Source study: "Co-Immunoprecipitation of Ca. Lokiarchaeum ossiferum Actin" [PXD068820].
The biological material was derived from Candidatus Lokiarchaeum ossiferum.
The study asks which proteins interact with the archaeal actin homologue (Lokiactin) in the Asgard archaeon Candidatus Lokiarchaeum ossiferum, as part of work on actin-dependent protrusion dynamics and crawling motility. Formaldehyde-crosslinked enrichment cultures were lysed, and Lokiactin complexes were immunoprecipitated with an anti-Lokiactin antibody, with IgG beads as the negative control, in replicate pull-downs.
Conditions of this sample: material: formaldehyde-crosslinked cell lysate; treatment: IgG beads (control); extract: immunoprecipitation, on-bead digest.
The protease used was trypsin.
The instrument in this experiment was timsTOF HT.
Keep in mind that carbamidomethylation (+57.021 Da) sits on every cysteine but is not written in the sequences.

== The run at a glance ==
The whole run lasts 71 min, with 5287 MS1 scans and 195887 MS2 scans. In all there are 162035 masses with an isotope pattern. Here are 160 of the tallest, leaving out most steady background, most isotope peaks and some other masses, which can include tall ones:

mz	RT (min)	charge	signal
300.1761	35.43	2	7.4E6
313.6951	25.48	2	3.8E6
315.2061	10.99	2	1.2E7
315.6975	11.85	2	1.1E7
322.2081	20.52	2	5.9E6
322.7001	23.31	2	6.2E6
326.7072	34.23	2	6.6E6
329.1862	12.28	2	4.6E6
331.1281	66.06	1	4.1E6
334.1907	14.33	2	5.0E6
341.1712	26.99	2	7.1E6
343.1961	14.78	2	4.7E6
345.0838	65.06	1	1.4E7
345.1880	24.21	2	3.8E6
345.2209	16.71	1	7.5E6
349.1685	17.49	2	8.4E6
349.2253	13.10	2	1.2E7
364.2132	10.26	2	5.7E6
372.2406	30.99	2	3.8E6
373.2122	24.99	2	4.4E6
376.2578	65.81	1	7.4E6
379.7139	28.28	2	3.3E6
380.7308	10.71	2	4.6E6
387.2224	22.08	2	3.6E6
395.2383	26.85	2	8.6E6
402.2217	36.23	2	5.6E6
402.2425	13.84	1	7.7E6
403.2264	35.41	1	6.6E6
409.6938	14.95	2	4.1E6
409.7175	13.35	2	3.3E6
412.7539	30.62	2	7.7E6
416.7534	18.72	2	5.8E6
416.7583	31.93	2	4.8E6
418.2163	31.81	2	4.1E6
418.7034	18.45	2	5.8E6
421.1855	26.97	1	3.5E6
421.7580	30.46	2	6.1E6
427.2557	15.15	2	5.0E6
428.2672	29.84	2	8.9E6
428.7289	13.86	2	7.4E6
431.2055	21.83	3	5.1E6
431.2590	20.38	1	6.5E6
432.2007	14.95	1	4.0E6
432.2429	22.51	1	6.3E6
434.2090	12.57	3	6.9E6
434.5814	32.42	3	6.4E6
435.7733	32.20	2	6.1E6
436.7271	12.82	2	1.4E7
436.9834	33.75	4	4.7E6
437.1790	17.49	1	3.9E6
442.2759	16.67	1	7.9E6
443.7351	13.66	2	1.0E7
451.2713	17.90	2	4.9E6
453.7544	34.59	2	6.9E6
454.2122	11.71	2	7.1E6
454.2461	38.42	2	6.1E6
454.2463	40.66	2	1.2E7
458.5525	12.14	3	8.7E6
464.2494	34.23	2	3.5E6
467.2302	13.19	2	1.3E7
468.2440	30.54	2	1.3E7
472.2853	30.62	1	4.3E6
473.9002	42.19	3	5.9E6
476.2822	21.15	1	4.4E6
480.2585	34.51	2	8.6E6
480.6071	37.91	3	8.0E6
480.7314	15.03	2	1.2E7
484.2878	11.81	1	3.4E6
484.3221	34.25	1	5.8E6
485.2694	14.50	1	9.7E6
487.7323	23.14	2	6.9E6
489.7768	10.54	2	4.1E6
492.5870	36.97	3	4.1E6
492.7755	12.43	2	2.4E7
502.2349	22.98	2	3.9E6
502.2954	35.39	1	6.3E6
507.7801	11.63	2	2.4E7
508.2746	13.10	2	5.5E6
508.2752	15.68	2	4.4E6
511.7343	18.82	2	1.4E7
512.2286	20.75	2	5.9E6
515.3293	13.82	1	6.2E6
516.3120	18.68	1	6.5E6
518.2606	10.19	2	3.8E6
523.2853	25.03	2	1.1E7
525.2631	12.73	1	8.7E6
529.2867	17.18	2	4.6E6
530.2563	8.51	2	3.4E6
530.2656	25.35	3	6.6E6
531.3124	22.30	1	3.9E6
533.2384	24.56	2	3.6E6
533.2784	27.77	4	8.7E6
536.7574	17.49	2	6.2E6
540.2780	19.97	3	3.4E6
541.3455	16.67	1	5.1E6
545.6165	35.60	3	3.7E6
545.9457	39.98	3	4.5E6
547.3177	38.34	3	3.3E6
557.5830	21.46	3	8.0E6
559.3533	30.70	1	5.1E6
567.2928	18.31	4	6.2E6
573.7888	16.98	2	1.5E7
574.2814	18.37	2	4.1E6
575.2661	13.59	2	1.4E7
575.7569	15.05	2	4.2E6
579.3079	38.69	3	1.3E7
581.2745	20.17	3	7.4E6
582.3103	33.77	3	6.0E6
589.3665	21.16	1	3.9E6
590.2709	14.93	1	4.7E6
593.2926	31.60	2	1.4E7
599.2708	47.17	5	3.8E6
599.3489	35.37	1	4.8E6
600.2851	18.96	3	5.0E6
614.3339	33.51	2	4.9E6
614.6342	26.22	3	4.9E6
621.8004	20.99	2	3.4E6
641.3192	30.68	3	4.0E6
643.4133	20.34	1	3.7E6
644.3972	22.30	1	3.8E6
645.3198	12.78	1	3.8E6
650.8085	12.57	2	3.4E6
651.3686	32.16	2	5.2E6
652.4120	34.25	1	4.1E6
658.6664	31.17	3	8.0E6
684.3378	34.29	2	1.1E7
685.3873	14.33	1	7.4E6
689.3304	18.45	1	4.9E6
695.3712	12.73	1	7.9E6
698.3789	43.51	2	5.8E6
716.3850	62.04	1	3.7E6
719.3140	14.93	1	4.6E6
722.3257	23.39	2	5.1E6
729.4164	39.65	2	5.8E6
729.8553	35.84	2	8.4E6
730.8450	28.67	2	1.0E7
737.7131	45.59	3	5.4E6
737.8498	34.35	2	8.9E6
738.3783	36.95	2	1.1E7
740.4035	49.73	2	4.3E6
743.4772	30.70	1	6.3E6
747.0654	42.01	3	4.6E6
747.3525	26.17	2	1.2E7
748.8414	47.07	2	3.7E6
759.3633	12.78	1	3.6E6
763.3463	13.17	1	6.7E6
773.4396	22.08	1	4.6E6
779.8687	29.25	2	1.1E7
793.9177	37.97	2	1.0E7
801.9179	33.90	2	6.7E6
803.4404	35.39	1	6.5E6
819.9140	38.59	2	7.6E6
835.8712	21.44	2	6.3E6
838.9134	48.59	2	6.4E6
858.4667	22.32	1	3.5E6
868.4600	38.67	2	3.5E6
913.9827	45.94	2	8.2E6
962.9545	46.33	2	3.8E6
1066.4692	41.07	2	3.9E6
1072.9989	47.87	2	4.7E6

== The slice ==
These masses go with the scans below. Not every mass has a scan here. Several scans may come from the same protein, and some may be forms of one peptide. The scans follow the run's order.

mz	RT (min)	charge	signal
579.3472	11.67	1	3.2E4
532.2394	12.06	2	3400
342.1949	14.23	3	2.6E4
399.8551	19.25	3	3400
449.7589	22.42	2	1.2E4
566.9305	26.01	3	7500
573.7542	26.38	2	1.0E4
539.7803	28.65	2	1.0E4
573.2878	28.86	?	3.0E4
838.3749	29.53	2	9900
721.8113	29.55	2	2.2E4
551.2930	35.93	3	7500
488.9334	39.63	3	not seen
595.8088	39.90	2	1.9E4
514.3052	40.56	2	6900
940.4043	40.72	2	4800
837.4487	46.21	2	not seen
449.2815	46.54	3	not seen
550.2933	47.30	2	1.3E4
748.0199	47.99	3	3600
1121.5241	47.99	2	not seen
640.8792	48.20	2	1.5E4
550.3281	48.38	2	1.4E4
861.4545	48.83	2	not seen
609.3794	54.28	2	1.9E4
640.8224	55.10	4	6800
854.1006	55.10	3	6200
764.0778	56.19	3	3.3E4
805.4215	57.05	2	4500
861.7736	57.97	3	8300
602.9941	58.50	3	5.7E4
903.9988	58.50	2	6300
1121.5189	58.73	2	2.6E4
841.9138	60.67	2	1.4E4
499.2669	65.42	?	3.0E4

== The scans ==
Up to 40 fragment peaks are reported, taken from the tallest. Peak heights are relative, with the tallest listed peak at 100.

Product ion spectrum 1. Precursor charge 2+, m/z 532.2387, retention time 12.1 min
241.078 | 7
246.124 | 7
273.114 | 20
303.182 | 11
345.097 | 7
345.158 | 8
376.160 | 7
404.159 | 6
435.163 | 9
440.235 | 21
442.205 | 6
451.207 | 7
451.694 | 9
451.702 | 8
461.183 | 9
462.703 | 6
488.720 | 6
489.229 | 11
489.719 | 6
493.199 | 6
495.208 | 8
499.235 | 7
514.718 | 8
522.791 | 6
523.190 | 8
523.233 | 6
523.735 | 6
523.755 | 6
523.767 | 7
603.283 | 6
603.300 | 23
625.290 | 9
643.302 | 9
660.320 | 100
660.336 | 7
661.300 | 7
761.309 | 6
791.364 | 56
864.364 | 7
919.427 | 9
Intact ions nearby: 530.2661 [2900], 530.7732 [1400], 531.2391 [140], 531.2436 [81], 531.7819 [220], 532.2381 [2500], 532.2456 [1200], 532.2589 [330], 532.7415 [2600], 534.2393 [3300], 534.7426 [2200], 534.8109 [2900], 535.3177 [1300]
Best candidate: SGQMGYHQR [99%]
From: 50S ribosomal protein L3 (NEF87_002719, A0ABY6HSF2)
Labelled peaks:
* 303.18 = y2
* 440.24 = y3
* 603.30 = y4
* 660.32 = y5
* 791.36 = y6
* 919.43 = y7
* 488.72 = y8^2
* 273.11 = b3
* 404.16 = b4
* 461.18 = b5
* 761.31 = b7
* 643.30 = y5-NH3
* 451.70 = y7-NH3^2
* 523.23 = parent-H2O^2
* 523.74 = parent-NH3^2

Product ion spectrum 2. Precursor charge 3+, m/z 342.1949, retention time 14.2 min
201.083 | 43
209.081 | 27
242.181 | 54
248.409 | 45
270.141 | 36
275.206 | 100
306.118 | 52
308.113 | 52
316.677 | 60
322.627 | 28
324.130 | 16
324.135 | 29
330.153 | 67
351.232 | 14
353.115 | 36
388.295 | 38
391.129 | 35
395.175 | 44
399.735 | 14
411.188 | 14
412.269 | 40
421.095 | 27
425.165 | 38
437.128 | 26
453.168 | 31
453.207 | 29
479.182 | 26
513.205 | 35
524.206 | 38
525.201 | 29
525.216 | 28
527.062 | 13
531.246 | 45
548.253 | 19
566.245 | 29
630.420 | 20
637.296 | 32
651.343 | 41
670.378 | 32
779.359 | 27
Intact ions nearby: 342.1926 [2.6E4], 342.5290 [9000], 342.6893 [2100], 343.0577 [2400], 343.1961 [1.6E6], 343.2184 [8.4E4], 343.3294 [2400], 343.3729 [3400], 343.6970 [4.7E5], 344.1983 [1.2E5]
Best candidate: AHDAELIKK [90%]
From: Isocitrate dehydrogenase (NADP(+)) (NEF87_000071, A0ABY6HMJ4)
Labelled peaks:
* 275.21 = y2
* 388.30 = y3
* 630.42 = y5
* 351.23 = y6^2
* 324.13 = b3
* 395.18 = b4
* 524.21 = b5
* 637.30 = b6
* 399.74 = y7-H2O^2
* 306.12 = b3-H2O

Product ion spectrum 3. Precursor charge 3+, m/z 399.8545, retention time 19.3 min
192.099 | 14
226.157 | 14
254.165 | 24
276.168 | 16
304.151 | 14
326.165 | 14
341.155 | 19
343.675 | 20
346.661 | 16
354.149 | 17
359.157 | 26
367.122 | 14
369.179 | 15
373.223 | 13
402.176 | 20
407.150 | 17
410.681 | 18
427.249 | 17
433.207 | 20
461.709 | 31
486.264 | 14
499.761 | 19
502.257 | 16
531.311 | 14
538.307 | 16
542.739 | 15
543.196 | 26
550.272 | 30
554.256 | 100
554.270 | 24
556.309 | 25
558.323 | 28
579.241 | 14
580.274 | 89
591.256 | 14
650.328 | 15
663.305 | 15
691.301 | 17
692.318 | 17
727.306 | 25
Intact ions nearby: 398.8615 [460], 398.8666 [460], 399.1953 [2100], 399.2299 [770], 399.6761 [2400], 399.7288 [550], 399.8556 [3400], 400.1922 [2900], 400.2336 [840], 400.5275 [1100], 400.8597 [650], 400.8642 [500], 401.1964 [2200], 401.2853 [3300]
Best candidate: IYTEHDYTR [90%]
From: Uncharacterized protein (NEF87_004634, A0ABY6I0K2)
Labelled peaks:
* 276.17 = y2
* 554.26 = y4
* 410.68 = y6^2
* 542.74 = y8^2
* 461.71 = b7^2
* 402.18 = y6-NH3^2

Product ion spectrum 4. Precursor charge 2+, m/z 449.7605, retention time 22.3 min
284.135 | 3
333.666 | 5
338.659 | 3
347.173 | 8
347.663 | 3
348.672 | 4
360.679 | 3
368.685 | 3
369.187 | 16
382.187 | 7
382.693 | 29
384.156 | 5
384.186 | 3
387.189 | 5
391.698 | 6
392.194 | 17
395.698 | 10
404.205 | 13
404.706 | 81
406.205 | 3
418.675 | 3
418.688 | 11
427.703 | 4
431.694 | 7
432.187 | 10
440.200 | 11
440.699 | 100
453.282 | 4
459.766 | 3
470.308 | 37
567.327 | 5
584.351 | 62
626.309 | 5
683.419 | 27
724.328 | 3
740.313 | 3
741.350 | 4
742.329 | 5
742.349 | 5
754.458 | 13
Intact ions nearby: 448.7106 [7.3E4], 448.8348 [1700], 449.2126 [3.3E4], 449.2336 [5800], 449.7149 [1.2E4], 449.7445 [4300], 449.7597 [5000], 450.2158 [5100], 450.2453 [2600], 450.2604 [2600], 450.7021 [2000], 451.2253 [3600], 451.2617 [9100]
Best candidate: GSAVNPVVR [99%]
From: Isocitrate dehydrogenase (NADP(+)) (NEF87_000071, A0ABY6HMJ4)
Labelled peaks:
* 470.31 = y4
* 584.35 = y5
* 683.42 = y6
* 754.46 = y7
* 453.28 = y4-NH3
* 567.33 = y5-NH3

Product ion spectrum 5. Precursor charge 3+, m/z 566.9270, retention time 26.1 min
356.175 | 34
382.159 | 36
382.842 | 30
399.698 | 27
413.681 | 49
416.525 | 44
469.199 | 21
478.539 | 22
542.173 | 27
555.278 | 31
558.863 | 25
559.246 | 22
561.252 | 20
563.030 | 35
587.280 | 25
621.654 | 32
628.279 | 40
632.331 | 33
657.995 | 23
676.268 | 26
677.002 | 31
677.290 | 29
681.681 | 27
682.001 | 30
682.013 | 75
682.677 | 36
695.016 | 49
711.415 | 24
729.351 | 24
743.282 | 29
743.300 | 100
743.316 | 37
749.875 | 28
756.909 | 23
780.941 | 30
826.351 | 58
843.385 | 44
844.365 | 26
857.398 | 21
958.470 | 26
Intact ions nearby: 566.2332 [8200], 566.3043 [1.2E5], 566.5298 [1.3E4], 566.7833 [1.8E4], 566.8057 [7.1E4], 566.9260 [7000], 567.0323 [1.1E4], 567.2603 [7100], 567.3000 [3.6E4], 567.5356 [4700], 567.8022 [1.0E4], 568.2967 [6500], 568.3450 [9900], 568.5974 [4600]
Best candidate: QKEINDDIDACYSK [60%]
From: Isocitrate dehydrogenase (NADP(+)) (NEF87_000071, A0ABY6HMJ4), if the peptide is right
Labelled peaks:
* 628.28 = y5
* 743.30 = y6
* 843.39 = b7
* 356.18 = b6-NH3^2
* 826.35 = b7-NH3
* 413.68 = b7-NH3^2
* 561.25 = parent-NH3^3

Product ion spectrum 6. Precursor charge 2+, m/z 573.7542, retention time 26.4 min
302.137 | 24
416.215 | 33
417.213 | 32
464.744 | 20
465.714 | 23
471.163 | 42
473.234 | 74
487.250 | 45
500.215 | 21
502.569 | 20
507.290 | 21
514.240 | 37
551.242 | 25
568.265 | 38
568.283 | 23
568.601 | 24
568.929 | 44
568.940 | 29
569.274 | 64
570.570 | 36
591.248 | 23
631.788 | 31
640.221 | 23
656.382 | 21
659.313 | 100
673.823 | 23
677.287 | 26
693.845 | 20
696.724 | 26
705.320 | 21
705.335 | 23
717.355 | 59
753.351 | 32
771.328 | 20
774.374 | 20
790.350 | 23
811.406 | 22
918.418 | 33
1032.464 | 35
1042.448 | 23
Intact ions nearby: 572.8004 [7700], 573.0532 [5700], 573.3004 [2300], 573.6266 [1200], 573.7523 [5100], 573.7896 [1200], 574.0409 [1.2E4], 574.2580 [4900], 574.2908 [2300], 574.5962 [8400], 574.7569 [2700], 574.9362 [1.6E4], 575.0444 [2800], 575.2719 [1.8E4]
Best candidate: NGGQMWGPDGK [99%]
From: Isocitrate dehydrogenase (NADP(+)) (NEF87_000071, A0ABY6HMJ4)
Labelled peaks:
* 416.22 = y4
* 473.23 = y5
* 659.31 = y6
* 790.35 = y7
* 918.42 = y8
* 1032.46 = y10
* 302.14 = y3-NH3
* 471.16 = b5-NH3

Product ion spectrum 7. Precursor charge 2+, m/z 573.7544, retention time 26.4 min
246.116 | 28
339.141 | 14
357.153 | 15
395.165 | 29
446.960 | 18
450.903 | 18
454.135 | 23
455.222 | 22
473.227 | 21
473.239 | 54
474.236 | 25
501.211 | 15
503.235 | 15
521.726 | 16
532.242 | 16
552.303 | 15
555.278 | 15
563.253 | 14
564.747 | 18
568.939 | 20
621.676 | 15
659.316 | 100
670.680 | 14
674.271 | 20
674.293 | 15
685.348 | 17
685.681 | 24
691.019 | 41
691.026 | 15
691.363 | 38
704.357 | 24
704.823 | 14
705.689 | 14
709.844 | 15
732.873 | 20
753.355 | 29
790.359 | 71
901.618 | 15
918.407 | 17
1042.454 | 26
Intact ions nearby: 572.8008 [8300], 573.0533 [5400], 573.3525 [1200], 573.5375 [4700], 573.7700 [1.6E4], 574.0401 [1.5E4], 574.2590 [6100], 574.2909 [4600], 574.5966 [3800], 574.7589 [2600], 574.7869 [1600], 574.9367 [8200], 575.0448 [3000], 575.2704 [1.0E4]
The same precursor as scan 6 and at about the same time. The peaks in common include that scan's y5, y6, y7 and y8.
Best candidate: NGGQMWGPDGK [90%]
From: Isocitrate dehydrogenase (NADP(+)) (NEF87_000071, A0ABY6HMJ4)
Labelled peaks:
* 473.24 = y5
* 659.32 = y6
* 790.36 = y7
* 918.41 = y8
* 357.15 = b4
* 674.27 = b6
* 455.22 = y5-H2O
* 339.14 = b4-H2O
* 564.75 = parent-H2O^2

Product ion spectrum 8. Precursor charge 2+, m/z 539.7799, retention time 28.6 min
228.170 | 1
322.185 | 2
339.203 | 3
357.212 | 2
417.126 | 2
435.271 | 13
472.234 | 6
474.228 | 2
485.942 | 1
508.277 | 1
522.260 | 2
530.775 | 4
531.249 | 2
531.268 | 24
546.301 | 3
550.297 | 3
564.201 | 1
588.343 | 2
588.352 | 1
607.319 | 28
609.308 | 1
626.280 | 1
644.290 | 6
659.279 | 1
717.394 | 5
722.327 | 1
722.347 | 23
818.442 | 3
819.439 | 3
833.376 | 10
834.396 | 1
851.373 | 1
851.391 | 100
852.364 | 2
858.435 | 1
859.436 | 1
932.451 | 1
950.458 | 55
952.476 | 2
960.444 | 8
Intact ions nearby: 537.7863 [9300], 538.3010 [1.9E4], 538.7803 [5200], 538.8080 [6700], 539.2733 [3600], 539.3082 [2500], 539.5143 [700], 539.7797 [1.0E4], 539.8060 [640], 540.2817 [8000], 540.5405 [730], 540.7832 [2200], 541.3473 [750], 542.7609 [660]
Best candidate: KVEDGDLFR [99%]
From: Isocitrate dehydrogenase (NADP(+)) (NEF87_000071, A0ABY6HMJ4)
Labelled peaks:
* 322.19 = y2
* 435.27 = y3
* 550.30 = y4
* 607.32 = y5
* 722.35 = y6
* 851.39 = y7
* 950.46 = y8
* 228.17 = b2
* 357.21 = b3
* 472.23 = b4
* 644.29 = b6
* 833.38 = y7-H2O
* 932.45 = y8-H2O
* 339.20 = b3-H2O
* 626.28 = b6-H2O
* 530.78 = parent-H2O^2
* 531.27 = parent-NH3^2
* 417.13 = int(EDGD)

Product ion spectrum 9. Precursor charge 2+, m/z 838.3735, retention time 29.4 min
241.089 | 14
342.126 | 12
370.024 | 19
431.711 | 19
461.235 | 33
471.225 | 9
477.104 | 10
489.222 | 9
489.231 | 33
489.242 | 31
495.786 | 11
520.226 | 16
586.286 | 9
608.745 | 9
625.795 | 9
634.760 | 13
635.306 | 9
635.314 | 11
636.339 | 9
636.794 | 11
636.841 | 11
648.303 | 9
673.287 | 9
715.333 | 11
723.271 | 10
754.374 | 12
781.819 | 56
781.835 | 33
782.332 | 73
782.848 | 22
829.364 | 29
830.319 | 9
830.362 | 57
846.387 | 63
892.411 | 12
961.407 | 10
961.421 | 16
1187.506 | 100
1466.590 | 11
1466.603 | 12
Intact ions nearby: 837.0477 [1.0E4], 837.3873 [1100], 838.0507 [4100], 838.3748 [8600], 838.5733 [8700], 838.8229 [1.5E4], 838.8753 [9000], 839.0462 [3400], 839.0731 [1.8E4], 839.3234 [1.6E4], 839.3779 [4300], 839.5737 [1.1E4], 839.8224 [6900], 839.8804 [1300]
Best candidate: IPDYPEDPQTDEEK [90%]
From: Isocitrate dehydrogenase (NADP(+)) (NEF87_000071, A0ABY6HMJ4)
Labelled peaks:
* 520.23 = y4
* 846.39 = y7
* 961.41 = y8
* 1187.51 = y10
* 781.84 = y13^2
* 489.23 = b4
* 586.29 = b5
* 715.33 = b6
* 830.36 = b7
* 471.23 = b4-H2O
* 829.36 = parent-H2O^2

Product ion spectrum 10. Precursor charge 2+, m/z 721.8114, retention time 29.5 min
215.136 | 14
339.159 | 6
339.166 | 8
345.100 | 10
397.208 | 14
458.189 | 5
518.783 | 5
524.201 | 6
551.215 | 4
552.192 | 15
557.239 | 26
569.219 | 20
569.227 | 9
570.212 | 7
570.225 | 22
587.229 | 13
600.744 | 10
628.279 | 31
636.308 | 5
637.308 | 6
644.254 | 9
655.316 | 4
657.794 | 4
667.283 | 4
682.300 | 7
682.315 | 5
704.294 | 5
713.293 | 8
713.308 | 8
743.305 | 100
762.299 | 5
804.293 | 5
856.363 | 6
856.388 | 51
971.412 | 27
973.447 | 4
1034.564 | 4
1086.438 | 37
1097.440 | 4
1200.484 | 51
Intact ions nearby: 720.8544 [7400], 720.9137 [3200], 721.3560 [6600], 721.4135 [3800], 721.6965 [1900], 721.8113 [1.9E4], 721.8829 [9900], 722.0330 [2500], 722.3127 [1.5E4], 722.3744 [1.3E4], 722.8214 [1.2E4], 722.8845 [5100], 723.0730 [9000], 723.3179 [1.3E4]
Best candidate: EINDDIDACYSK [99%]
From: Isocitrate dehydrogenase (NADP(+)) (NEF87_000071, A0ABY6HMJ4)
Labelled peaks:
* 397.21 = y3
* 557.24 = y4
* 628.28 = y5
* 743.31 = y6
* 856.39 = y7
* 971.41 = y8
* 1086.44 = y9
* 1200.48 = y10
* 600.74 = y10^2
* 587.23 = b5
* 339.17 = b3-H2O
* 569.22 = b5-H2O
* 570.21 = b5-NH3
* 682.30 = b6-H2O
* 215.14 = a2
* 713.29 = parent-NH3^2
* 458.19 = int(INDD)

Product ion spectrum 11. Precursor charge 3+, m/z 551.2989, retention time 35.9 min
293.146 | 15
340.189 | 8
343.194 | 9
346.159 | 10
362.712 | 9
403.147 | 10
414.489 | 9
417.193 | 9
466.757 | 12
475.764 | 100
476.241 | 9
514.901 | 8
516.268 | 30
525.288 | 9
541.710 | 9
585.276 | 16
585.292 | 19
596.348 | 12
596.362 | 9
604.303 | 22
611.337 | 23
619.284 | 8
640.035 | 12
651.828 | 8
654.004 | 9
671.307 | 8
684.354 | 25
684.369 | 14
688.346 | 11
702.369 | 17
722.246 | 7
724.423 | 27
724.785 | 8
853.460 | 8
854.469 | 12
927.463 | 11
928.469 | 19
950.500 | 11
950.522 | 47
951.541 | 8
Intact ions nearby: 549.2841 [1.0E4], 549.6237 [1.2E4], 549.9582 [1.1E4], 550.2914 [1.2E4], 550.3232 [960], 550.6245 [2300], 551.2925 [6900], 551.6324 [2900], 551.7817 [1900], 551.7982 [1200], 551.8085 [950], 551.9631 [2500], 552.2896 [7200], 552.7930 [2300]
Best candidate: AHHAVSVPEITYISK [99%]
From: 50S ribosomal protein L3 (NEF87_002719, A0ABY6HSF2)
Labelled peaks:
* 611.34 = y5
* 724.42 = y6
* 362.71 = y6^2
* 853.46 = y7
* 950.52 = y8
* 475.76 = y8^2
* 525.29 = y9^2
* 346.16 = b3
* 417.19 = b4
* 516.27 = b5
* 702.37 = b7
* 928.47 = b9
* 466.76 = y8-H2O^2
* 585.29 = b6-H2O
* 293.15 = b6-H2O^2
* 684.35 = b7-H2O

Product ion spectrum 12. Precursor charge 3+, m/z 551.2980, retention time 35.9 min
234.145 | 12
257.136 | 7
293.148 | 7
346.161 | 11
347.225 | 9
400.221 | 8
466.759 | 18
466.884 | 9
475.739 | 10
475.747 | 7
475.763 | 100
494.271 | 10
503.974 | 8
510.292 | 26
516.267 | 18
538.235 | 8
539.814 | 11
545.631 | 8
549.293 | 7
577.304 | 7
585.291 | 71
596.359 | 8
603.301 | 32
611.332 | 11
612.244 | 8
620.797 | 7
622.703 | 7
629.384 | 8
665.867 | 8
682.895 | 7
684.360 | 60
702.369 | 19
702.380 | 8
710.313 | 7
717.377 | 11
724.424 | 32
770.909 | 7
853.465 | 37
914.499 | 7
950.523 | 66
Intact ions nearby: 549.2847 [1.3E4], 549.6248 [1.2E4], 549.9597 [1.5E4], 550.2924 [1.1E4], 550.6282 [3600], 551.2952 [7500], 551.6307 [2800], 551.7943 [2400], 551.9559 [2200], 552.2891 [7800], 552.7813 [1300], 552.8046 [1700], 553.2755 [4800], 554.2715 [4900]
Same precursor as scan 11 and at about the same time. Shared peaks include that scan's b3, b5, b7, y5, y6, y7, y8 and y8^2.
Best candidate: AHHAVSVPEITYISK [99%]
From: 50S ribosomal protein L3 (NEF87_002719, A0ABY6HSF2)
Labelled peaks:
* 234.15 = y2
* 347.23 = y3
* 510.29 = y4
* 611.33 = y5
* 724.42 = y6
* 853.47 = y7
* 950.52 = y8
* 475.76 = y8^2
* 346.16 = b3
* 516.27 = b5
* 603.30 = b6
* 702.37 = b7
* 466.76 = y8-H2O^2
* 585.29 = b6-H2O
* 293.15 = b6-H2O^2
* 684.36 = b7-H2O
* 717.38 = int(PEITYI)

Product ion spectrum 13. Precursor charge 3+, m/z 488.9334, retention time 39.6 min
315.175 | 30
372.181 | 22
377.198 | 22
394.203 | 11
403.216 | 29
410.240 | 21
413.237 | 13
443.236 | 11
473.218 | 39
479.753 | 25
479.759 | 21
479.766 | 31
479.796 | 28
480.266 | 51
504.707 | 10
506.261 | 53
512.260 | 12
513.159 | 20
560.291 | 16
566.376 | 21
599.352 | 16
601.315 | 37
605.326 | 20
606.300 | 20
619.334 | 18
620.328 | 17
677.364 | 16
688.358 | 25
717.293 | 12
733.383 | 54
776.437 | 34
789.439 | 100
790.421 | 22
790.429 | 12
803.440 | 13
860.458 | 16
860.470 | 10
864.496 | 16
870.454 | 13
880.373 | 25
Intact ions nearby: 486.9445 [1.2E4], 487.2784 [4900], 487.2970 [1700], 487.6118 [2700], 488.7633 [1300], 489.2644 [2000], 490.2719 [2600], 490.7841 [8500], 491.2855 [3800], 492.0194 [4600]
Best candidate: KFTEVAGIEIETK [99%]
From: Isocitrate dehydrogenase (NADP(+)) (NEF87_000071, A0ABY6HMJ4)
Labelled peaks:
* 377.20 = y3
* 619.33 = y5
* 789.44 = y7
* 860.47 = y8
* 480.27 = y9^2
* 506.26 = b4
* 605.33 = b5
* 733.38 = b7
* 601.32 = y5-H2O
* 479.75 = b9-NH3^2
* 413.24 = int(GIEI)

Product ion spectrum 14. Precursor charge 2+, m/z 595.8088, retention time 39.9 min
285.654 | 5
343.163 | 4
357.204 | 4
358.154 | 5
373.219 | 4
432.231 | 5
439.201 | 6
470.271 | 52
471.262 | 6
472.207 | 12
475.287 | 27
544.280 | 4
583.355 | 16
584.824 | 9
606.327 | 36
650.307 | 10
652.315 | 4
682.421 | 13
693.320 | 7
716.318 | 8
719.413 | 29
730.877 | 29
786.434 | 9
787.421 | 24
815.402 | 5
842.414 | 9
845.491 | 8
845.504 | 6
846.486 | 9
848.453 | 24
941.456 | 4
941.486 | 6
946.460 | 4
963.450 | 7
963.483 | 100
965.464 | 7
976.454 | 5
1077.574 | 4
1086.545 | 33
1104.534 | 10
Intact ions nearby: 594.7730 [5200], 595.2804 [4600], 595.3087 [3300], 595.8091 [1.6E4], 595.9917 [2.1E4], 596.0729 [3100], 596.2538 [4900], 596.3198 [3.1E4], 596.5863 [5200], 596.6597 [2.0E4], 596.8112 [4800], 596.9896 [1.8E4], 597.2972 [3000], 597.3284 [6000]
Best candidate: NIDEIMTQVK [99%]
From: Thiamine pyrophosphate enzyme TPP-binding domain-containing protein (NEF87_002873, A0ABY6HSV5)
Labelled peaks:
* 475.29 = y4
* 606.33 = y5
* 719.41 = y6
* 848.45 = y7
* 963.48 = y8
* 343.16 = b3
* 472.21 = b4
* 716.32 = b6
* 946.46 = y8-NH3

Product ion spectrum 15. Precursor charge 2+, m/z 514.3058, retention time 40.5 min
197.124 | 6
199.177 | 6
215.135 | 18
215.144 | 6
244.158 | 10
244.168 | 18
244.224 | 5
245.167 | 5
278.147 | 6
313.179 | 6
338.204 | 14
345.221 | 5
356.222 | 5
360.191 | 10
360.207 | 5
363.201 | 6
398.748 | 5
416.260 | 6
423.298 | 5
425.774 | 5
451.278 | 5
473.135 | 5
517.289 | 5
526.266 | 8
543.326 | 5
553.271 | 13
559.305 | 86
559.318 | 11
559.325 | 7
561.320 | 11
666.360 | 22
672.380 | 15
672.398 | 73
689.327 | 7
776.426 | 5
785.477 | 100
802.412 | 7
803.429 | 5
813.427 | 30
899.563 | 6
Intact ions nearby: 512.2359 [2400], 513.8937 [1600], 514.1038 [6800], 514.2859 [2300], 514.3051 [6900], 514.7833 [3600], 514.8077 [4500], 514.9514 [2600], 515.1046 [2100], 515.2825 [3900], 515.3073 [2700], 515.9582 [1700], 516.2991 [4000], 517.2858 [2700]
Best candidate: EILIISDPK [98%]
From: glucose-1-phosphate thymidylyltransferase (NEF87_004322, A0ABY6I0C4)
Labelled peaks:
* 244.17 = y2
* 559.32 = y5
* 672.40 = y6
* 785.48 = y7
* 356.22 = b3
* 215.14 = a2

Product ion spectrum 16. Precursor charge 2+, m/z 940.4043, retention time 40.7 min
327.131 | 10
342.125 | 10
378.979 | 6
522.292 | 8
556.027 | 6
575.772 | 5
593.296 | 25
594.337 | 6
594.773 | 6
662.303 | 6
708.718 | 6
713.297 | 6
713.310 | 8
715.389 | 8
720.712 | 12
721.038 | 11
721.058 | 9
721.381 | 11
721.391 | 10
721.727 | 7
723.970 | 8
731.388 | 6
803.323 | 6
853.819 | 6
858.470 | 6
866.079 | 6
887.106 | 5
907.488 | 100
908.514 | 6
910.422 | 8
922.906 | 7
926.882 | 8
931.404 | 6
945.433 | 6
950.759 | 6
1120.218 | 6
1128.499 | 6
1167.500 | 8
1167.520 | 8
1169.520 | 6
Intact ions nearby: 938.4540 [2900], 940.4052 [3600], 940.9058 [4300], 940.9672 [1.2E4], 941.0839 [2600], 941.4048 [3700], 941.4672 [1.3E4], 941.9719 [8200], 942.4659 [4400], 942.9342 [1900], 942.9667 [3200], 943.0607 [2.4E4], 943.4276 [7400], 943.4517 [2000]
Best candidate: PDEEEIEEEEEFVEK [60%]
From: Uncharacterized protein (NEF87_001104, A0ABY6HQR5), if the peptide is right
Labelled peaks:
* 522.29 = y4
* 1167.50 = y9
* 342.13 = b3
* 713.30 = b6
* 931.40 = parent-H2O^2

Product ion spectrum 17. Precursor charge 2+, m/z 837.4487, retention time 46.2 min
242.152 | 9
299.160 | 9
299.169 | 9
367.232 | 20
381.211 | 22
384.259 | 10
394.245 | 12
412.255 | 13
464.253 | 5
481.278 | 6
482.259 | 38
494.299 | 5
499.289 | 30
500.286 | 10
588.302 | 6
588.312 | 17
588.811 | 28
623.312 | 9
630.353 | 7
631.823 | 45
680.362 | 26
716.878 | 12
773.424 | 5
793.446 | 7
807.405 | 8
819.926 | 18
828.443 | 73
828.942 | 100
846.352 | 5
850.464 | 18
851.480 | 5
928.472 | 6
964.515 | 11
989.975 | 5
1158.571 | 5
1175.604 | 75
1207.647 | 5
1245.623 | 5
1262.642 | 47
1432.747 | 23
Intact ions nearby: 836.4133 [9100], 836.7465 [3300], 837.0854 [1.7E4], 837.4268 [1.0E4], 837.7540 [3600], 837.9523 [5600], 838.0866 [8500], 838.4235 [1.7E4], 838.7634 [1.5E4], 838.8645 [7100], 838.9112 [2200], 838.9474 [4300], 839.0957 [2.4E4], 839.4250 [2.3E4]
Best candidate: QLGISPNNGLGELYAK [99%]
From: Isocitrate dehydrogenase (NADP(+)) (NEF87_000071, A0ABY6HMJ4)
Labelled peaks:
* 381.21 = y3
* 494.30 = y4
* 680.36 = y6
* 793.45 = y7
* 850.46 = y8
* 964.52 = y9
* 1175.60 = y11
* 588.30 = y11^2
* 1262.64 = y12
* 631.82 = y12^2
* 1432.75 = y14
* 716.88 = y14^2
* 773.42 = y15^2
* 242.15 = b2
* 299.17 = b3
* 412.26 = b4
* 499.29 = b5
* 1158.57 = y11-NH3
* 1245.62 = y12-NH3
* 623.31 = y12-NH3^2
* 394.25 = b4-H2O
* 481.28 = b5-H2O
* 482.26 = b5-NH3
* 807.41 = b8-NH3
* 384.26 = a4
* 828.44 = parent-H2O^2
* 828.94 = parent-NH3^2

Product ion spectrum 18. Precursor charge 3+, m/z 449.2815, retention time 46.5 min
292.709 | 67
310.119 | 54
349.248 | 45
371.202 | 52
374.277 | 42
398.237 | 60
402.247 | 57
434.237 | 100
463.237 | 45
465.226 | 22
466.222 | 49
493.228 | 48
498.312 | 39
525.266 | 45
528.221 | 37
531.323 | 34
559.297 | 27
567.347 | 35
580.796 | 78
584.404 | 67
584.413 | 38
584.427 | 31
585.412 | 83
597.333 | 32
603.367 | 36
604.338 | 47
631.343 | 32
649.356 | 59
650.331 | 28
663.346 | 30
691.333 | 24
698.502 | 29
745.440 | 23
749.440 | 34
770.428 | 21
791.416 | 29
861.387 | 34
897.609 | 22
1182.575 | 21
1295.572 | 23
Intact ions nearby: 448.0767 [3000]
Best candidate: LATYSLLPIVKK [90%]
From: Isocitrate dehydrogenase (NADP(+)) (NEF87_000071, A0ABY6HMJ4)
Labelled peaks:
* 374.28 = y3
* 584.41 = y5
* 292.71 = y5^2
* 349.25 = y6^2
* 897.61 = y8
* 649.36 = b6
* 631.34 = b6-H2O

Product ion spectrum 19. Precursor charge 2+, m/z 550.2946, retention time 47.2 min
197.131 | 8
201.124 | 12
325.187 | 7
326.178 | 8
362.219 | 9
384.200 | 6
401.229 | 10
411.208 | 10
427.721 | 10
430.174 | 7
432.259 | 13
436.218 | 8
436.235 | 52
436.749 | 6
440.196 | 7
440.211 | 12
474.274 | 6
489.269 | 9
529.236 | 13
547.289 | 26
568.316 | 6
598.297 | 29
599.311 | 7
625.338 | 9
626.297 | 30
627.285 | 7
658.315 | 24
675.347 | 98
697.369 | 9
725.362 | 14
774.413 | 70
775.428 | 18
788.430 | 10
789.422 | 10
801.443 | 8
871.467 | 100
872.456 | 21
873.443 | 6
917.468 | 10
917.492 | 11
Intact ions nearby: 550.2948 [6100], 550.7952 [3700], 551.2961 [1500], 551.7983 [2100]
Best candidate: DLPVQDWVK [99%]
From: Isocitrate dehydrogenase (NADP(+)) (NEF87_000071, A0ABY6HMJ4)
Labelled peaks:
* 432.26 = y3
* 547.29 = y4
* 675.35 = y5
* 774.41 = y6
* 871.47 = y7
* 436.24 = y7^2
* 658.32 = y5-NH3
* 427.72 = y7-NH3^2
* 201.12 = a2
* 325.19 = int(PVQ)
* 430.17 = int(QDW)
* 440.21 = int(PVQD)
* 529.24 = int(VQDW)
* 626.30 = int(PVQDW)
* 725.36 = int(PVQDWV)

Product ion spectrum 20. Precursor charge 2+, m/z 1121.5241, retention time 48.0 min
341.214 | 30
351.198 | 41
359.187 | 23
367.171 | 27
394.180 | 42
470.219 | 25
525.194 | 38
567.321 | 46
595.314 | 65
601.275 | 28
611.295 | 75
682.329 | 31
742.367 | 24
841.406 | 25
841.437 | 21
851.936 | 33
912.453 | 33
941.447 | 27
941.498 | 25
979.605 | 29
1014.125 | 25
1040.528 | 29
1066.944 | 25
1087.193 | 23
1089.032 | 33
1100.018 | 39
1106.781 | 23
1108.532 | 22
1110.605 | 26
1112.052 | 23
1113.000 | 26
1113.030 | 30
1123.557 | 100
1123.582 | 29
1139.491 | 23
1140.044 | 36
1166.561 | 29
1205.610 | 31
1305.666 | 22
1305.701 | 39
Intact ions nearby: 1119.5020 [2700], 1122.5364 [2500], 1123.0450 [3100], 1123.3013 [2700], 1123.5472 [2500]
Best candidate: AGMTHIAYIEDQETSPFFGK [90%]
From: 50S ribosomal protein L3 (NEF87_002719, A0ABY6HSF2)
Labelled peaks:
* 351.20 = y3
* 595.31 = y5
* 912.45 = y8
* 941.45 = y16^2
* 611.30 = b6
* 682.33 = b7
* 1113.00 = parent-NH3^2

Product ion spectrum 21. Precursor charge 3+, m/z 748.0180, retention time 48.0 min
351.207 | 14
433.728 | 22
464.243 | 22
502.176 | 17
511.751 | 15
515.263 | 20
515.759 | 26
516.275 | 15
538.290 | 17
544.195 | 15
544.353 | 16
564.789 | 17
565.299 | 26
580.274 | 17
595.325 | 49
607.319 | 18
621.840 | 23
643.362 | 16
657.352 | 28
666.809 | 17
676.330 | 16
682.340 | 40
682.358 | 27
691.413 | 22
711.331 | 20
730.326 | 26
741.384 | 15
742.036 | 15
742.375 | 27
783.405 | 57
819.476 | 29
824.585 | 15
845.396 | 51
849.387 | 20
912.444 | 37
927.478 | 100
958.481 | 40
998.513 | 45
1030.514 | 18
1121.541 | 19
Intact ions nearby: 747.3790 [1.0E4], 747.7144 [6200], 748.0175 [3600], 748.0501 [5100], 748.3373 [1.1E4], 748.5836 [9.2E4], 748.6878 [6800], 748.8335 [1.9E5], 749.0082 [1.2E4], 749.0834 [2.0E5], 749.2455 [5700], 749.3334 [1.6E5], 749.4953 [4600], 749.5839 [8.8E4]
Same neutral mass as scan 20, in a different charge state and at about the same time. The peaks in common include that scan's b7, y3, y5 and y8.
Best candidate: AGMTHIAYIEDQETSPFFGK [90%]
From: 50S ribosomal protein L3 (NEF87_002719, A0ABY6HSF2)
Labelled peaks:
* 351.21 = y3
* 595.33 = y5
* 682.36 = y6
* 783.41 = y7
* 912.44 = y8
* 682.34 = b7
* 845.40 = b8
* 958.48 = b9
* 730.33 = b13^2
* 511.75 = y9-H2O^2
* 502.18 = int(EDQE)

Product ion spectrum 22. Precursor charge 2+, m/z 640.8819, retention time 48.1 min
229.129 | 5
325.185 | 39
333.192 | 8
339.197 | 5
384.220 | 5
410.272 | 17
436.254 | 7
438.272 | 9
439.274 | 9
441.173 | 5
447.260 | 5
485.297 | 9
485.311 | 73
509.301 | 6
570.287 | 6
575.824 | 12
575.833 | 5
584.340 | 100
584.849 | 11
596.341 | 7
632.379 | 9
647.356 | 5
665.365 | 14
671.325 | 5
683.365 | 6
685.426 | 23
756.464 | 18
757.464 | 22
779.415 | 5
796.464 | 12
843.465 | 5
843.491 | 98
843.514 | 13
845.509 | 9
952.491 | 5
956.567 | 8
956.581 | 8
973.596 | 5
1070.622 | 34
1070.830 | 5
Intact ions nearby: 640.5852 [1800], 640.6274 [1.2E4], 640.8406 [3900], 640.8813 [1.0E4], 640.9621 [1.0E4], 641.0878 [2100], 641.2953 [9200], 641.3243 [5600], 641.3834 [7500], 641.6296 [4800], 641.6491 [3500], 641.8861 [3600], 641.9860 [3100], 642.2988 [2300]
Best candidate: LPNISASIPQIK [99%]
From: Isocitrate dehydrogenase (NADP(+)) (NEF87_000071, A0ABY6HMJ4)
Labelled peaks:
* 485.31 = y4
* 685.43 = y6
* 756.46 = y7
* 843.49 = y8
* 956.58 = y9
* 1070.62 = y10
* 584.34 = y11^2
* 325.19 = b3
* 438.27 = b4
* 596.34 = b6
* 683.37 = b7
* 796.46 = b8
* 575.82 = y11-NH3^2
* 665.37 = b7-H2O
* 632.38 = parent-NH3^2
* 570.29 = int(PNISAS)

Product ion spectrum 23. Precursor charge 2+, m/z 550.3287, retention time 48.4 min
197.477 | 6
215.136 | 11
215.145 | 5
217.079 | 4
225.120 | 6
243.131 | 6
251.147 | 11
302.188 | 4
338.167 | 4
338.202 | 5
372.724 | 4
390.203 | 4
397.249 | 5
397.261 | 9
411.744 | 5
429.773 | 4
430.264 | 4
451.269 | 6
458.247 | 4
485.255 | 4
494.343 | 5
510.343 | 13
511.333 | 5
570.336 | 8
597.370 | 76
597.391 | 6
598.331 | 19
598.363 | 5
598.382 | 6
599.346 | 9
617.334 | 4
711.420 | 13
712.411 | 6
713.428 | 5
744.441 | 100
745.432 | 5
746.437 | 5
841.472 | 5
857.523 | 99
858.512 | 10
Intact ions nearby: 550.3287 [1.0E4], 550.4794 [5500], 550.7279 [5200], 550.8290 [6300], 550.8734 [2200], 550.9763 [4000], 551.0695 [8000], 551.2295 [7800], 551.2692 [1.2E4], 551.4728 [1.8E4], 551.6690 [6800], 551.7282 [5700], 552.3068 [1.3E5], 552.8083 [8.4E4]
Best candidate: EILFSIHLK [99%]
From: Isocitrate dehydrogenase (NADP(+)) (NEF87_000071, A0ABY6HMJ4)
Labelled peaks:
* 397.26 = y3
* 510.34 = y4
* 597.37 = y5
* 744.44 = y6
* 372.72 = y6^2
* 857.52 = y7
* 243.13 = b2
* 225.12 = b2-H2O
* 338.20 = b3-H2O
* 215.14 = a2
* 451.27 = int(SIHL)

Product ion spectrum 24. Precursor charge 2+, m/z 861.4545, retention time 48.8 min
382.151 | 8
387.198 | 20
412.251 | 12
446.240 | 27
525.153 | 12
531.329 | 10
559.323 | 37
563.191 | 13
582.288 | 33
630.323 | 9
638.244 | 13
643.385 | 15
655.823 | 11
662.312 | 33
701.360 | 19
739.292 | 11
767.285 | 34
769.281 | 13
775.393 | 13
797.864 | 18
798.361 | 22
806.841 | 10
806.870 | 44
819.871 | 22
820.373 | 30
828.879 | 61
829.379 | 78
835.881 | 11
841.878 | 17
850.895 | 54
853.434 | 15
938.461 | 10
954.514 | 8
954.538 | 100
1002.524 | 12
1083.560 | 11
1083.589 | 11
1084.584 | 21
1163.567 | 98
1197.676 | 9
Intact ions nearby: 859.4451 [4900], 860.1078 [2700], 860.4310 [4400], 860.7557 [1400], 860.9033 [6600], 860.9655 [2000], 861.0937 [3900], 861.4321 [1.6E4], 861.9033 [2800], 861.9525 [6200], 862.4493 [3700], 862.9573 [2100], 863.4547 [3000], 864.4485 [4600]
Best candidate: IIANFPQYLTEEQR [90%]
From: Isocitrate dehydrogenase (NADP(+)) (NEF87_000071, A0ABY6HMJ4)
Labelled peaks:
* 662.31 = y5
* 775.39 = y6
* 938.46 = y7
* 1163.57 = y9
* 582.29 = y9^2
* 655.82 = y10^2
* 412.25 = b4
* 559.32 = b5
* 531.33 = a5
* 446.24 = int(IANF)
Likely interfering peptide: FGCCLEPVDALNVAR [z=2] - b5 638.24, y6 643.39, b6 767.29, y9 954.54

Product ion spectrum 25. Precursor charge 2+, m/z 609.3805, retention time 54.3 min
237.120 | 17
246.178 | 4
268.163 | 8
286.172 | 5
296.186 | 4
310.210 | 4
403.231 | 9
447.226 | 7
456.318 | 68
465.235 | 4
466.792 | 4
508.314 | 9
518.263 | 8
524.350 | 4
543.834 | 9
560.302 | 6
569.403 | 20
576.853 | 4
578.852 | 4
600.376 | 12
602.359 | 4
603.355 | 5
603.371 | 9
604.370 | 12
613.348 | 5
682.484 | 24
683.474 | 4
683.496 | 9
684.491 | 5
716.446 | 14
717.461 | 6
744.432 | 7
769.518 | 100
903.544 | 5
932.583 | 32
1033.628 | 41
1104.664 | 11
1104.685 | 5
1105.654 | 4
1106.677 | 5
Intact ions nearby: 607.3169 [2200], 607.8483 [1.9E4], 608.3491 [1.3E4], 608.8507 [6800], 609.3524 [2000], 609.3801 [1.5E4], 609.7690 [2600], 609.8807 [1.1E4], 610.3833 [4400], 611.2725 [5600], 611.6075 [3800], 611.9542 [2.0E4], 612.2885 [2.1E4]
Best candidate: LATYSLLPIVK [99%]
From: Isocitrate dehydrogenase (NADP(+)) (NEF87_000071, A0ABY6HMJ4)
Labelled peaks:
* 246.18 = y2
* 456.32 = y4
* 569.40 = y5
* 682.48 = y6
* 769.52 = y7
* 932.58 = y8
* 466.79 = y8^2
* 1033.63 = y9
* 1104.66 = y10
* 286.17 = b3
* 508.31 = y9-H2O^2
* 543.83 = y10-H2O^2
* 268.16 = b3-H2O
* 518.26 = b5-H2O
* 744.43 = b7-H2O
* 600.38 = parent-H2O^2
* 310.21 = int(PIV)
* 465.24 = int(TYSL)

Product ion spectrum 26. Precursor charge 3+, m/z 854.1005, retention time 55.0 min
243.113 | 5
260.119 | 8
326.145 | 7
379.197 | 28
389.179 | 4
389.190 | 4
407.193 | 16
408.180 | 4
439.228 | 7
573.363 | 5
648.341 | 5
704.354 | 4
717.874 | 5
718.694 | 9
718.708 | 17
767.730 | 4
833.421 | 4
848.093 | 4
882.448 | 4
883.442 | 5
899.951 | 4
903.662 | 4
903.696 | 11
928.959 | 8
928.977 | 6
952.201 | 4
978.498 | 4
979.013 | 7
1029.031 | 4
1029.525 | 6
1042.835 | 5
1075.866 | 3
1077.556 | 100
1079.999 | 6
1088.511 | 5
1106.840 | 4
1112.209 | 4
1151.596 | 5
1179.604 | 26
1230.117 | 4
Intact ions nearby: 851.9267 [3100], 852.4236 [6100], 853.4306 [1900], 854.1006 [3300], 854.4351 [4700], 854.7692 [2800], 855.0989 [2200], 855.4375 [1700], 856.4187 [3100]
Best candidate: TTGFPTVFWLDENRAHDAELIK [90%]
From: Isocitrate dehydrogenase (NADP(+)) (NEF87_000071, A0ABY6HMJ4)
Labelled peaks:
* 573.36 = y5
* 648.34 = y11^2
* 928.98 = y15^2
* 978.50 = y16^2
* 1029.03 = y17^2
* 1077.56 = y18^2
* 767.73 = y19^3
* 1179.60 = y20^2
* 1230.12 = y21^2
* 407.19 = b4
* 704.35 = b7
* 389.18 = b4-H2O
* 833.42 = b8-H2O
* 379.20 = a4
* 848.09 = parent-H2O^3
* 1029.53 = y17^2+i

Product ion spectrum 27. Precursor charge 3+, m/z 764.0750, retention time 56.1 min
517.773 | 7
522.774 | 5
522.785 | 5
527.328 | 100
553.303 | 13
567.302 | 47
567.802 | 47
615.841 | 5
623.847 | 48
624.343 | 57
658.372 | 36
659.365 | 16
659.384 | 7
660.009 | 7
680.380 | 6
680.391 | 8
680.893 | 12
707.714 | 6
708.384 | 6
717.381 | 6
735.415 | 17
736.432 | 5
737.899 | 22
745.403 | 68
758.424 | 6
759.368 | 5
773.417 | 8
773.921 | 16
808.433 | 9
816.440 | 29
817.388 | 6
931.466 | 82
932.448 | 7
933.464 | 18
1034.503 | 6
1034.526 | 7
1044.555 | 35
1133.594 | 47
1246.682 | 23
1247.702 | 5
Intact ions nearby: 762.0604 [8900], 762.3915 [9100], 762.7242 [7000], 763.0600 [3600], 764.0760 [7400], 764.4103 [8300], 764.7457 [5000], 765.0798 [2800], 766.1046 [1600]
Best candidate: GITNLHVPSDVIIDASMPAAIR [90%]
From: Isocitrate dehydrogenase (NADP(+)) (NEF87_000071, A0ABY6HMJ4)
Labelled peaks:
* 527.33 = y5
* 658.37 = y6
* 745.40 = y7
* 816.44 = y8
* 931.47 = y9
* 1044.56 = y10
* 522.77 = y10^2
* 735.42 = b7
* 1034.53 = b10
* 1133.59 = b11
* 567.30 = b11^2
* 1246.68 = b12
* 623.85 = b12^2
* 680.38 = b13^2
* 737.90 = b14^2
* 773.42 = b15^2
* 567.80 = b11^2+i
* 624.34 = b12^2+i

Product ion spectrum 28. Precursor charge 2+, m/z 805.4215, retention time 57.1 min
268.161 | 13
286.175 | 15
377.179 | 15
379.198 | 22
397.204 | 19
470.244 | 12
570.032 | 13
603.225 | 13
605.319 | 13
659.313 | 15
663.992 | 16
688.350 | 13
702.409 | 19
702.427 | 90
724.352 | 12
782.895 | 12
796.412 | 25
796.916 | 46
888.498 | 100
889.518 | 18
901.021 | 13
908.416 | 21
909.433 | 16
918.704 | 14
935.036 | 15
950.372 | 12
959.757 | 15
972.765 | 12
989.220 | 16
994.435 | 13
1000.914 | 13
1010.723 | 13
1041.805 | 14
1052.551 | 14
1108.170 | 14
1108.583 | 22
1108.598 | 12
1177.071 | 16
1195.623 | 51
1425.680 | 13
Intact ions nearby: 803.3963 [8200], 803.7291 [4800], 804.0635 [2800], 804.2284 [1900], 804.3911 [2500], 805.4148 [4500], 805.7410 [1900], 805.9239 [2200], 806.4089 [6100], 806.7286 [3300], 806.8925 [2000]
Best candidate: LATESGYWPLITMK [90%]
From: Thiamine pyrophosphate enzyme TPP-binding domain-containing protein (NEF87_002873, A0ABY6HSV5)
Labelled peaks:
* 379.20 = y3
* 702.43 = y6
* 888.50 = y7
* 1108.58 = y9
* 1195.62 = y10
* 286.18 = b3
* 908.42 = b8
* 268.16 = b3-H2O
* 397.20 = b4-H2O
* 796.41 = parent-H2O^2
* 796.92 = parent-NH3^2

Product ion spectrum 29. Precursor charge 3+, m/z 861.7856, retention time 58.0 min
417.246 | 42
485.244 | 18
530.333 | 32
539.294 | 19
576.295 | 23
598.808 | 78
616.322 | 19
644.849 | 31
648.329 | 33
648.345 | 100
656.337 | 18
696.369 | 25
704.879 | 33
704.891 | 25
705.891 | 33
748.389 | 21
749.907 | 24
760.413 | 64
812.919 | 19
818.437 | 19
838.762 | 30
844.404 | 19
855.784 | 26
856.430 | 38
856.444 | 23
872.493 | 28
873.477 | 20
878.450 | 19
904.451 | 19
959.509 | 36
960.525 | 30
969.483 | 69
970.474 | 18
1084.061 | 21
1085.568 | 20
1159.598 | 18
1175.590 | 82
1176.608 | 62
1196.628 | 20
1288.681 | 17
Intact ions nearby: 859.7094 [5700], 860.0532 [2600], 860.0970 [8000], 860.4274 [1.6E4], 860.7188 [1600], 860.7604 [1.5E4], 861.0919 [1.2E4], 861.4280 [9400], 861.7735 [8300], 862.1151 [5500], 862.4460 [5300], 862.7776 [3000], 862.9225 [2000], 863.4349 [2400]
Best candidate: TFEIHGQGVVQVLSESNEVLLER [90%]
From: Isocitrate dehydrogenase (NADP(+)) (NEF87_000071, A0ABY6HMJ4)
Labelled peaks:
* 417.25 = y3
* 530.33 = y4
* 872.49 = y7
* 959.51 = y8
* 1175.59 = y10
* 1288.68 = y11
* 644.85 = y11^2
* 969.48 = b9
* 485.24 = b9^2
* 1196.63 = b11
* 598.81 = b11^2
* 648.35 = b12^2
* 704.88 = b13^2
* 748.39 = b14^2
* 812.92 = b15^2
* 856.43 = b16^2
* 1084.06 = b20^2
* 1159.60 = y21-NH3^2
* 696.37 = b13-NH3^2
* 904.45 = b17-H2O^2
* 855.78 = parent-H2O^3

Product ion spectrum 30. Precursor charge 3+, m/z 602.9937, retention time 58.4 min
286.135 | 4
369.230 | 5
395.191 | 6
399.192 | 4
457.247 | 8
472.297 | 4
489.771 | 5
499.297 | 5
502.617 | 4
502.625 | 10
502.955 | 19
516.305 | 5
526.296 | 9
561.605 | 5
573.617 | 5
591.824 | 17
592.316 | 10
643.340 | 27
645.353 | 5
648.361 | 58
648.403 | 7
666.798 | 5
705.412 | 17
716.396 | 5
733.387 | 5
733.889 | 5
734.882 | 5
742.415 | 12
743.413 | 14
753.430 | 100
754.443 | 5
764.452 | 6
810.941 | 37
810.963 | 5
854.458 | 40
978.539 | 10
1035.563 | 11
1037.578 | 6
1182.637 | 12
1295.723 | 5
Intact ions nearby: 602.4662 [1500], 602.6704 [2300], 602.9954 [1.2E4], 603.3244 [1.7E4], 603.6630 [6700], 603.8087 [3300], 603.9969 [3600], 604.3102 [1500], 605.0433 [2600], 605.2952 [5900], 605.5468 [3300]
Best candidate: VSDPIIFGHVVSVYFK [99%]
From: Isocitrate dehydrogenase (NADP(+)) (NEF87_000071, A0ABY6HMJ4)
Labelled peaks:
* 457.25 = y3
* 643.34 = y5
* 742.42 = y6
* 978.54 = y8
* 489.77 = y8^2
* 1035.56 = y9
* 1182.64 = y10
* 591.82 = y10^2
* 1295.72 = y11
* 648.36 = y11^2
* 753.43 = y13^2
* 502.63 = y13^3
* 810.94 = y14^2
* 854.46 = y15^2
* 399.19 = b4

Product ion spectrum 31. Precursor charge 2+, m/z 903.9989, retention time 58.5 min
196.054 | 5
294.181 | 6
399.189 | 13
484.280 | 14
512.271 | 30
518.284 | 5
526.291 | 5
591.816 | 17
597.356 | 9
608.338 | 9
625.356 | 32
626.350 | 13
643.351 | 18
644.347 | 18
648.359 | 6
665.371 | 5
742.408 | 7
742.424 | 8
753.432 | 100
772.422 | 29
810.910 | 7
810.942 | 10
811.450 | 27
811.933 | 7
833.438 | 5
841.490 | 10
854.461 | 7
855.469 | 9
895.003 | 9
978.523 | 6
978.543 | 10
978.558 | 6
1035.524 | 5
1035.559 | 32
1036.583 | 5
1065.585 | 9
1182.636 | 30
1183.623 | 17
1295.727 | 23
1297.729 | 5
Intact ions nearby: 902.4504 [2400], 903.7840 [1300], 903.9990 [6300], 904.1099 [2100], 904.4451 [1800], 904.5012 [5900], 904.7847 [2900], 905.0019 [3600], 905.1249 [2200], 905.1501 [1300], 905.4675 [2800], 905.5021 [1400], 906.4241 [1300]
The same neutral mass as scan 30, in a different charge state and at about the same time. The peaks in common include scan 30's y9, y10, y10^2, y11, y11^2, y13^2, y14^2 and y15^2.
Best candidate: VSDPIIFGHVVSVYFK [99%]
From: Isocitrate dehydrogenase (NADP(+)) (NEF87_000071, A0ABY6HMJ4)
Labelled peaks:
* 294.18 = y2
* 643.35 = y5
* 742.41 = y6
* 841.49 = y7
* 978.54 = y8
* 1035.56 = y9
* 518.28 = y9^2
* 1182.64 = y10
* 591.82 = y10^2
* 1295.73 = y11
* 648.36 = y11^2
* 753.43 = y13^2
* 810.94 = y14^2
* 854.46 = y15^2
* 399.19 = b4
* 512.27 = b5
* 625.36 = b6
* 772.42 = b7
* 1065.59 = b10
* 626.35 = b12^2
* 811.45 = b8-H2O
* 484.28 = a5
* 895.00 = parent-H2O^2

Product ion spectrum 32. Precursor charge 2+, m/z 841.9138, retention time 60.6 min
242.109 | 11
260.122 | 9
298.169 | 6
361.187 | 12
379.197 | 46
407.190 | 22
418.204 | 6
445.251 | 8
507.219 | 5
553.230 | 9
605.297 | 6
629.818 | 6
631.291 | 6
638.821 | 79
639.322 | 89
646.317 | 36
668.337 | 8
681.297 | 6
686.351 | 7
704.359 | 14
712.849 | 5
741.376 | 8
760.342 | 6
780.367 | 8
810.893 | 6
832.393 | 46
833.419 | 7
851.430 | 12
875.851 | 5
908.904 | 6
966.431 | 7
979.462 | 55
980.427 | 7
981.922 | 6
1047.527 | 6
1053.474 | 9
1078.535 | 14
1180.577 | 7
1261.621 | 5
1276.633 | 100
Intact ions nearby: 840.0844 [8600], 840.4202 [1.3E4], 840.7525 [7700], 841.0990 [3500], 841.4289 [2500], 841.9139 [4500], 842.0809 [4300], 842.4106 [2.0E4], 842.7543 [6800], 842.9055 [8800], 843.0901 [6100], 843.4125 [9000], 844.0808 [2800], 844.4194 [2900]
Compared with scan 26, this peptide measures about 877.47 Da lighter. Recurring here: that scan's b4 and b7. Shifted by that mass, divided by the ion's charge: that scan's y18^2 to 638.82 (y10^2 here).
Best candidate: TTGFPTVFWLDENR [99%]
From: Isocitrate dehydrogenase (NADP(+)) (NEF87_000071, A0ABY6HMJ4)
Labelled peaks:
* 418.20 = y3
* 646.32 = y5
* 832.39 = y6
* 979.46 = y7
* 1078.54 = y8
* 1276.63 = y10
* 638.82 = y10^2
* 260.12 = b3
* 407.19 = b4
* 605.30 = b6
* 704.36 = b7
* 851.43 = b8
* 629.82 = y10-H2O^2
* 686.35 = b7-H2O
* 833.42 = b8-H2O
* 379.20 = a4
* 639.32 = y10^2+i

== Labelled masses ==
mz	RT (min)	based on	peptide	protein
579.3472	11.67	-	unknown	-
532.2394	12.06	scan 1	SGQMGYHQR	50S ribosomal protein L3 (A0ABY6HSF2)
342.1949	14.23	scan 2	AHDAELIKK	Isocitrate dehydrogenase (NADP(+)) (A0ABY6HMJ4)
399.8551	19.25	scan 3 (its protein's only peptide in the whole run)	IYTEHDYTR	Uncharacterized protein (A0ABY6I0K2) (rests on one peptide)
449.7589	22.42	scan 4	GSAVNPVVR	Isocitrate dehydrogenase (NADP(+)) (A0ABY6HMJ4)
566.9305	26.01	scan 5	QKEINDDIDACYSK (uncertain)	Isocitrate dehydrogenase (NADP(+)) (A0ABY6HMJ4), if the peptide is right
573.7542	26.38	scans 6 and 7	NGGQMWGPDGK	Isocitrate dehydrogenase (NADP(+)) (A0ABY6HMJ4)
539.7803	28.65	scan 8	KVEDGDLFR	Isocitrate dehydrogenase (NADP(+)) (A0ABY6HMJ4)
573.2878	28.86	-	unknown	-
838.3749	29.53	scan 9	IPDYPEDPQTDEEK	Isocitrate dehydrogenase (NADP(+)) (A0ABY6HMJ4)
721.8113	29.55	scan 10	EINDDIDACYSK	Isocitrate dehydrogenase (NADP(+)) (A0ABY6HMJ4)
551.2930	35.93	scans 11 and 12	AHHAVSVPEITYISK	50S ribosomal protein L3 (A0ABY6HSF2)
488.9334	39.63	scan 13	KFTEVAGIEIETK	Isocitrate dehydrogenase (NADP(+)) (A0ABY6HMJ4)
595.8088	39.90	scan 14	NIDEIMTQVK	Thiamine pyrophosphate enzyme TPP-binding domain-containing protein (A0ABY6HSV5)
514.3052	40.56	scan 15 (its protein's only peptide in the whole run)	EILIISDPK	glucose-1-phosphate thymidylyltransferase (A0ABY6I0C4) (rests on one peptide)
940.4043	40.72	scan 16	PDEEEIEEEEEFVEK (uncertain)	Uncharacterized protein (A0ABY6HQR5), if the peptide is right
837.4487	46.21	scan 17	QLGISPNNGLGELYAK	Isocitrate dehydrogenase (NADP(+)) (A0ABY6HMJ4)
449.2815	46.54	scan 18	LATYSLLPIVKK	Isocitrate dehydrogenase (NADP(+)) (A0ABY6HMJ4)
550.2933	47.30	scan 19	DLPVQDWVK	Isocitrate dehydrogenase (NADP(+)) (A0ABY6HMJ4)
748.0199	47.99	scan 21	AGMTHIAYIEDQETSPFFGK	50S ribosomal protein L3 (A0ABY6HSF2)
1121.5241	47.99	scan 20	AGMTHIAYIEDQETSPFFGK	50S ribosomal protein L3 (A0ABY6HSF2)
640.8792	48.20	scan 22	LPNISASIPQIK	Isocitrate dehydrogenase (NADP(+)) (A0ABY6HMJ4)
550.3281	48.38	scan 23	EILFSIHLK	Isocitrate dehydrogenase (NADP(+)) (A0ABY6HMJ4)
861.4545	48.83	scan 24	IIANFPQYLTEEQR	Isocitrate dehydrogenase (NADP(+)) (A0ABY6HMJ4)
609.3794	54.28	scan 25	LATYSLLPIVK	Isocitrate dehydrogenase (NADP(+)) (A0ABY6HMJ4)
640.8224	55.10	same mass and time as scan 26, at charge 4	TTGFPTVFWLDENRAHDAELIK	Isocitrate dehydrogenase (NADP(+)) (A0ABY6HMJ4)
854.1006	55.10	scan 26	TTGFPTVFWLDENRAHDAELIK	Isocitrate dehydrogenase (NADP(+)) (A0ABY6HMJ4)
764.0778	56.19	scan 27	GITNLHVPSDVIIDASMPAAIR	Isocitrate dehydrogenase (NADP(+)) (A0ABY6HMJ4)
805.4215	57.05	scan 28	LATESGYWPLITMK	Thiamine pyrophosphate enzyme TPP-binding domain-containing protein (A0ABY6HSV5)
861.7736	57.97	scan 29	TFEIHGQGVVQVLSESNEVLLER	Isocitrate dehydrogenase (NADP(+)) (A0ABY6HMJ4)
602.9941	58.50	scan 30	VSDPIIFGHVVSVYFK	Isocitrate dehydrogenase (NADP(+)) (A0ABY6HMJ4)
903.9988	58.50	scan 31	VSDPIIFGHVVSVYFK	Isocitrate dehydrogenase (NADP(+)) (A0ABY6HMJ4)
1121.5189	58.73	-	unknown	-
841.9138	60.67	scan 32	TTGFPTVFWLDENR	Isocitrate dehydrogenase (NADP(+)) (A0ABY6HMJ4)
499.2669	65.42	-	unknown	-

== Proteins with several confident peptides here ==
- Scans 1, 11, 12, 20 and 21: 3 peptides of 50S ribosomal protein L3 (NEF87_002719, A0ABY6HSF2). These scans cover residues 61-80, 264-272 and 330-344 of its 350 residues.
- Scans 2, 4, 6, 7, 8, 9, 10, 13, 17, 18, 19, 22, 23, 24, 25, 26, 27, 29, 30, 31 and 32: 19 peptides of Isocitrate dehydrogenase (NADP(+)) (NEF87_000071, A0ABY6HMJ4). These scans cover residues 19-42, 50-63, 85-96, 109-122, 133-141, 251-259, 265-280, 292-307, 318-329, 341-373, 430-461, 467-475 and 483-505 of its 744 residues. Scan 5 may belong here too.
- Scans 14 and 28: 2 peptides of Thiamine pyrophosphate enzyme TPP-binding domain-containing protein (NEF87_002873, A0ABY6HSV5). These scans cover residues 129-142 and 198-207 of its 369 residues.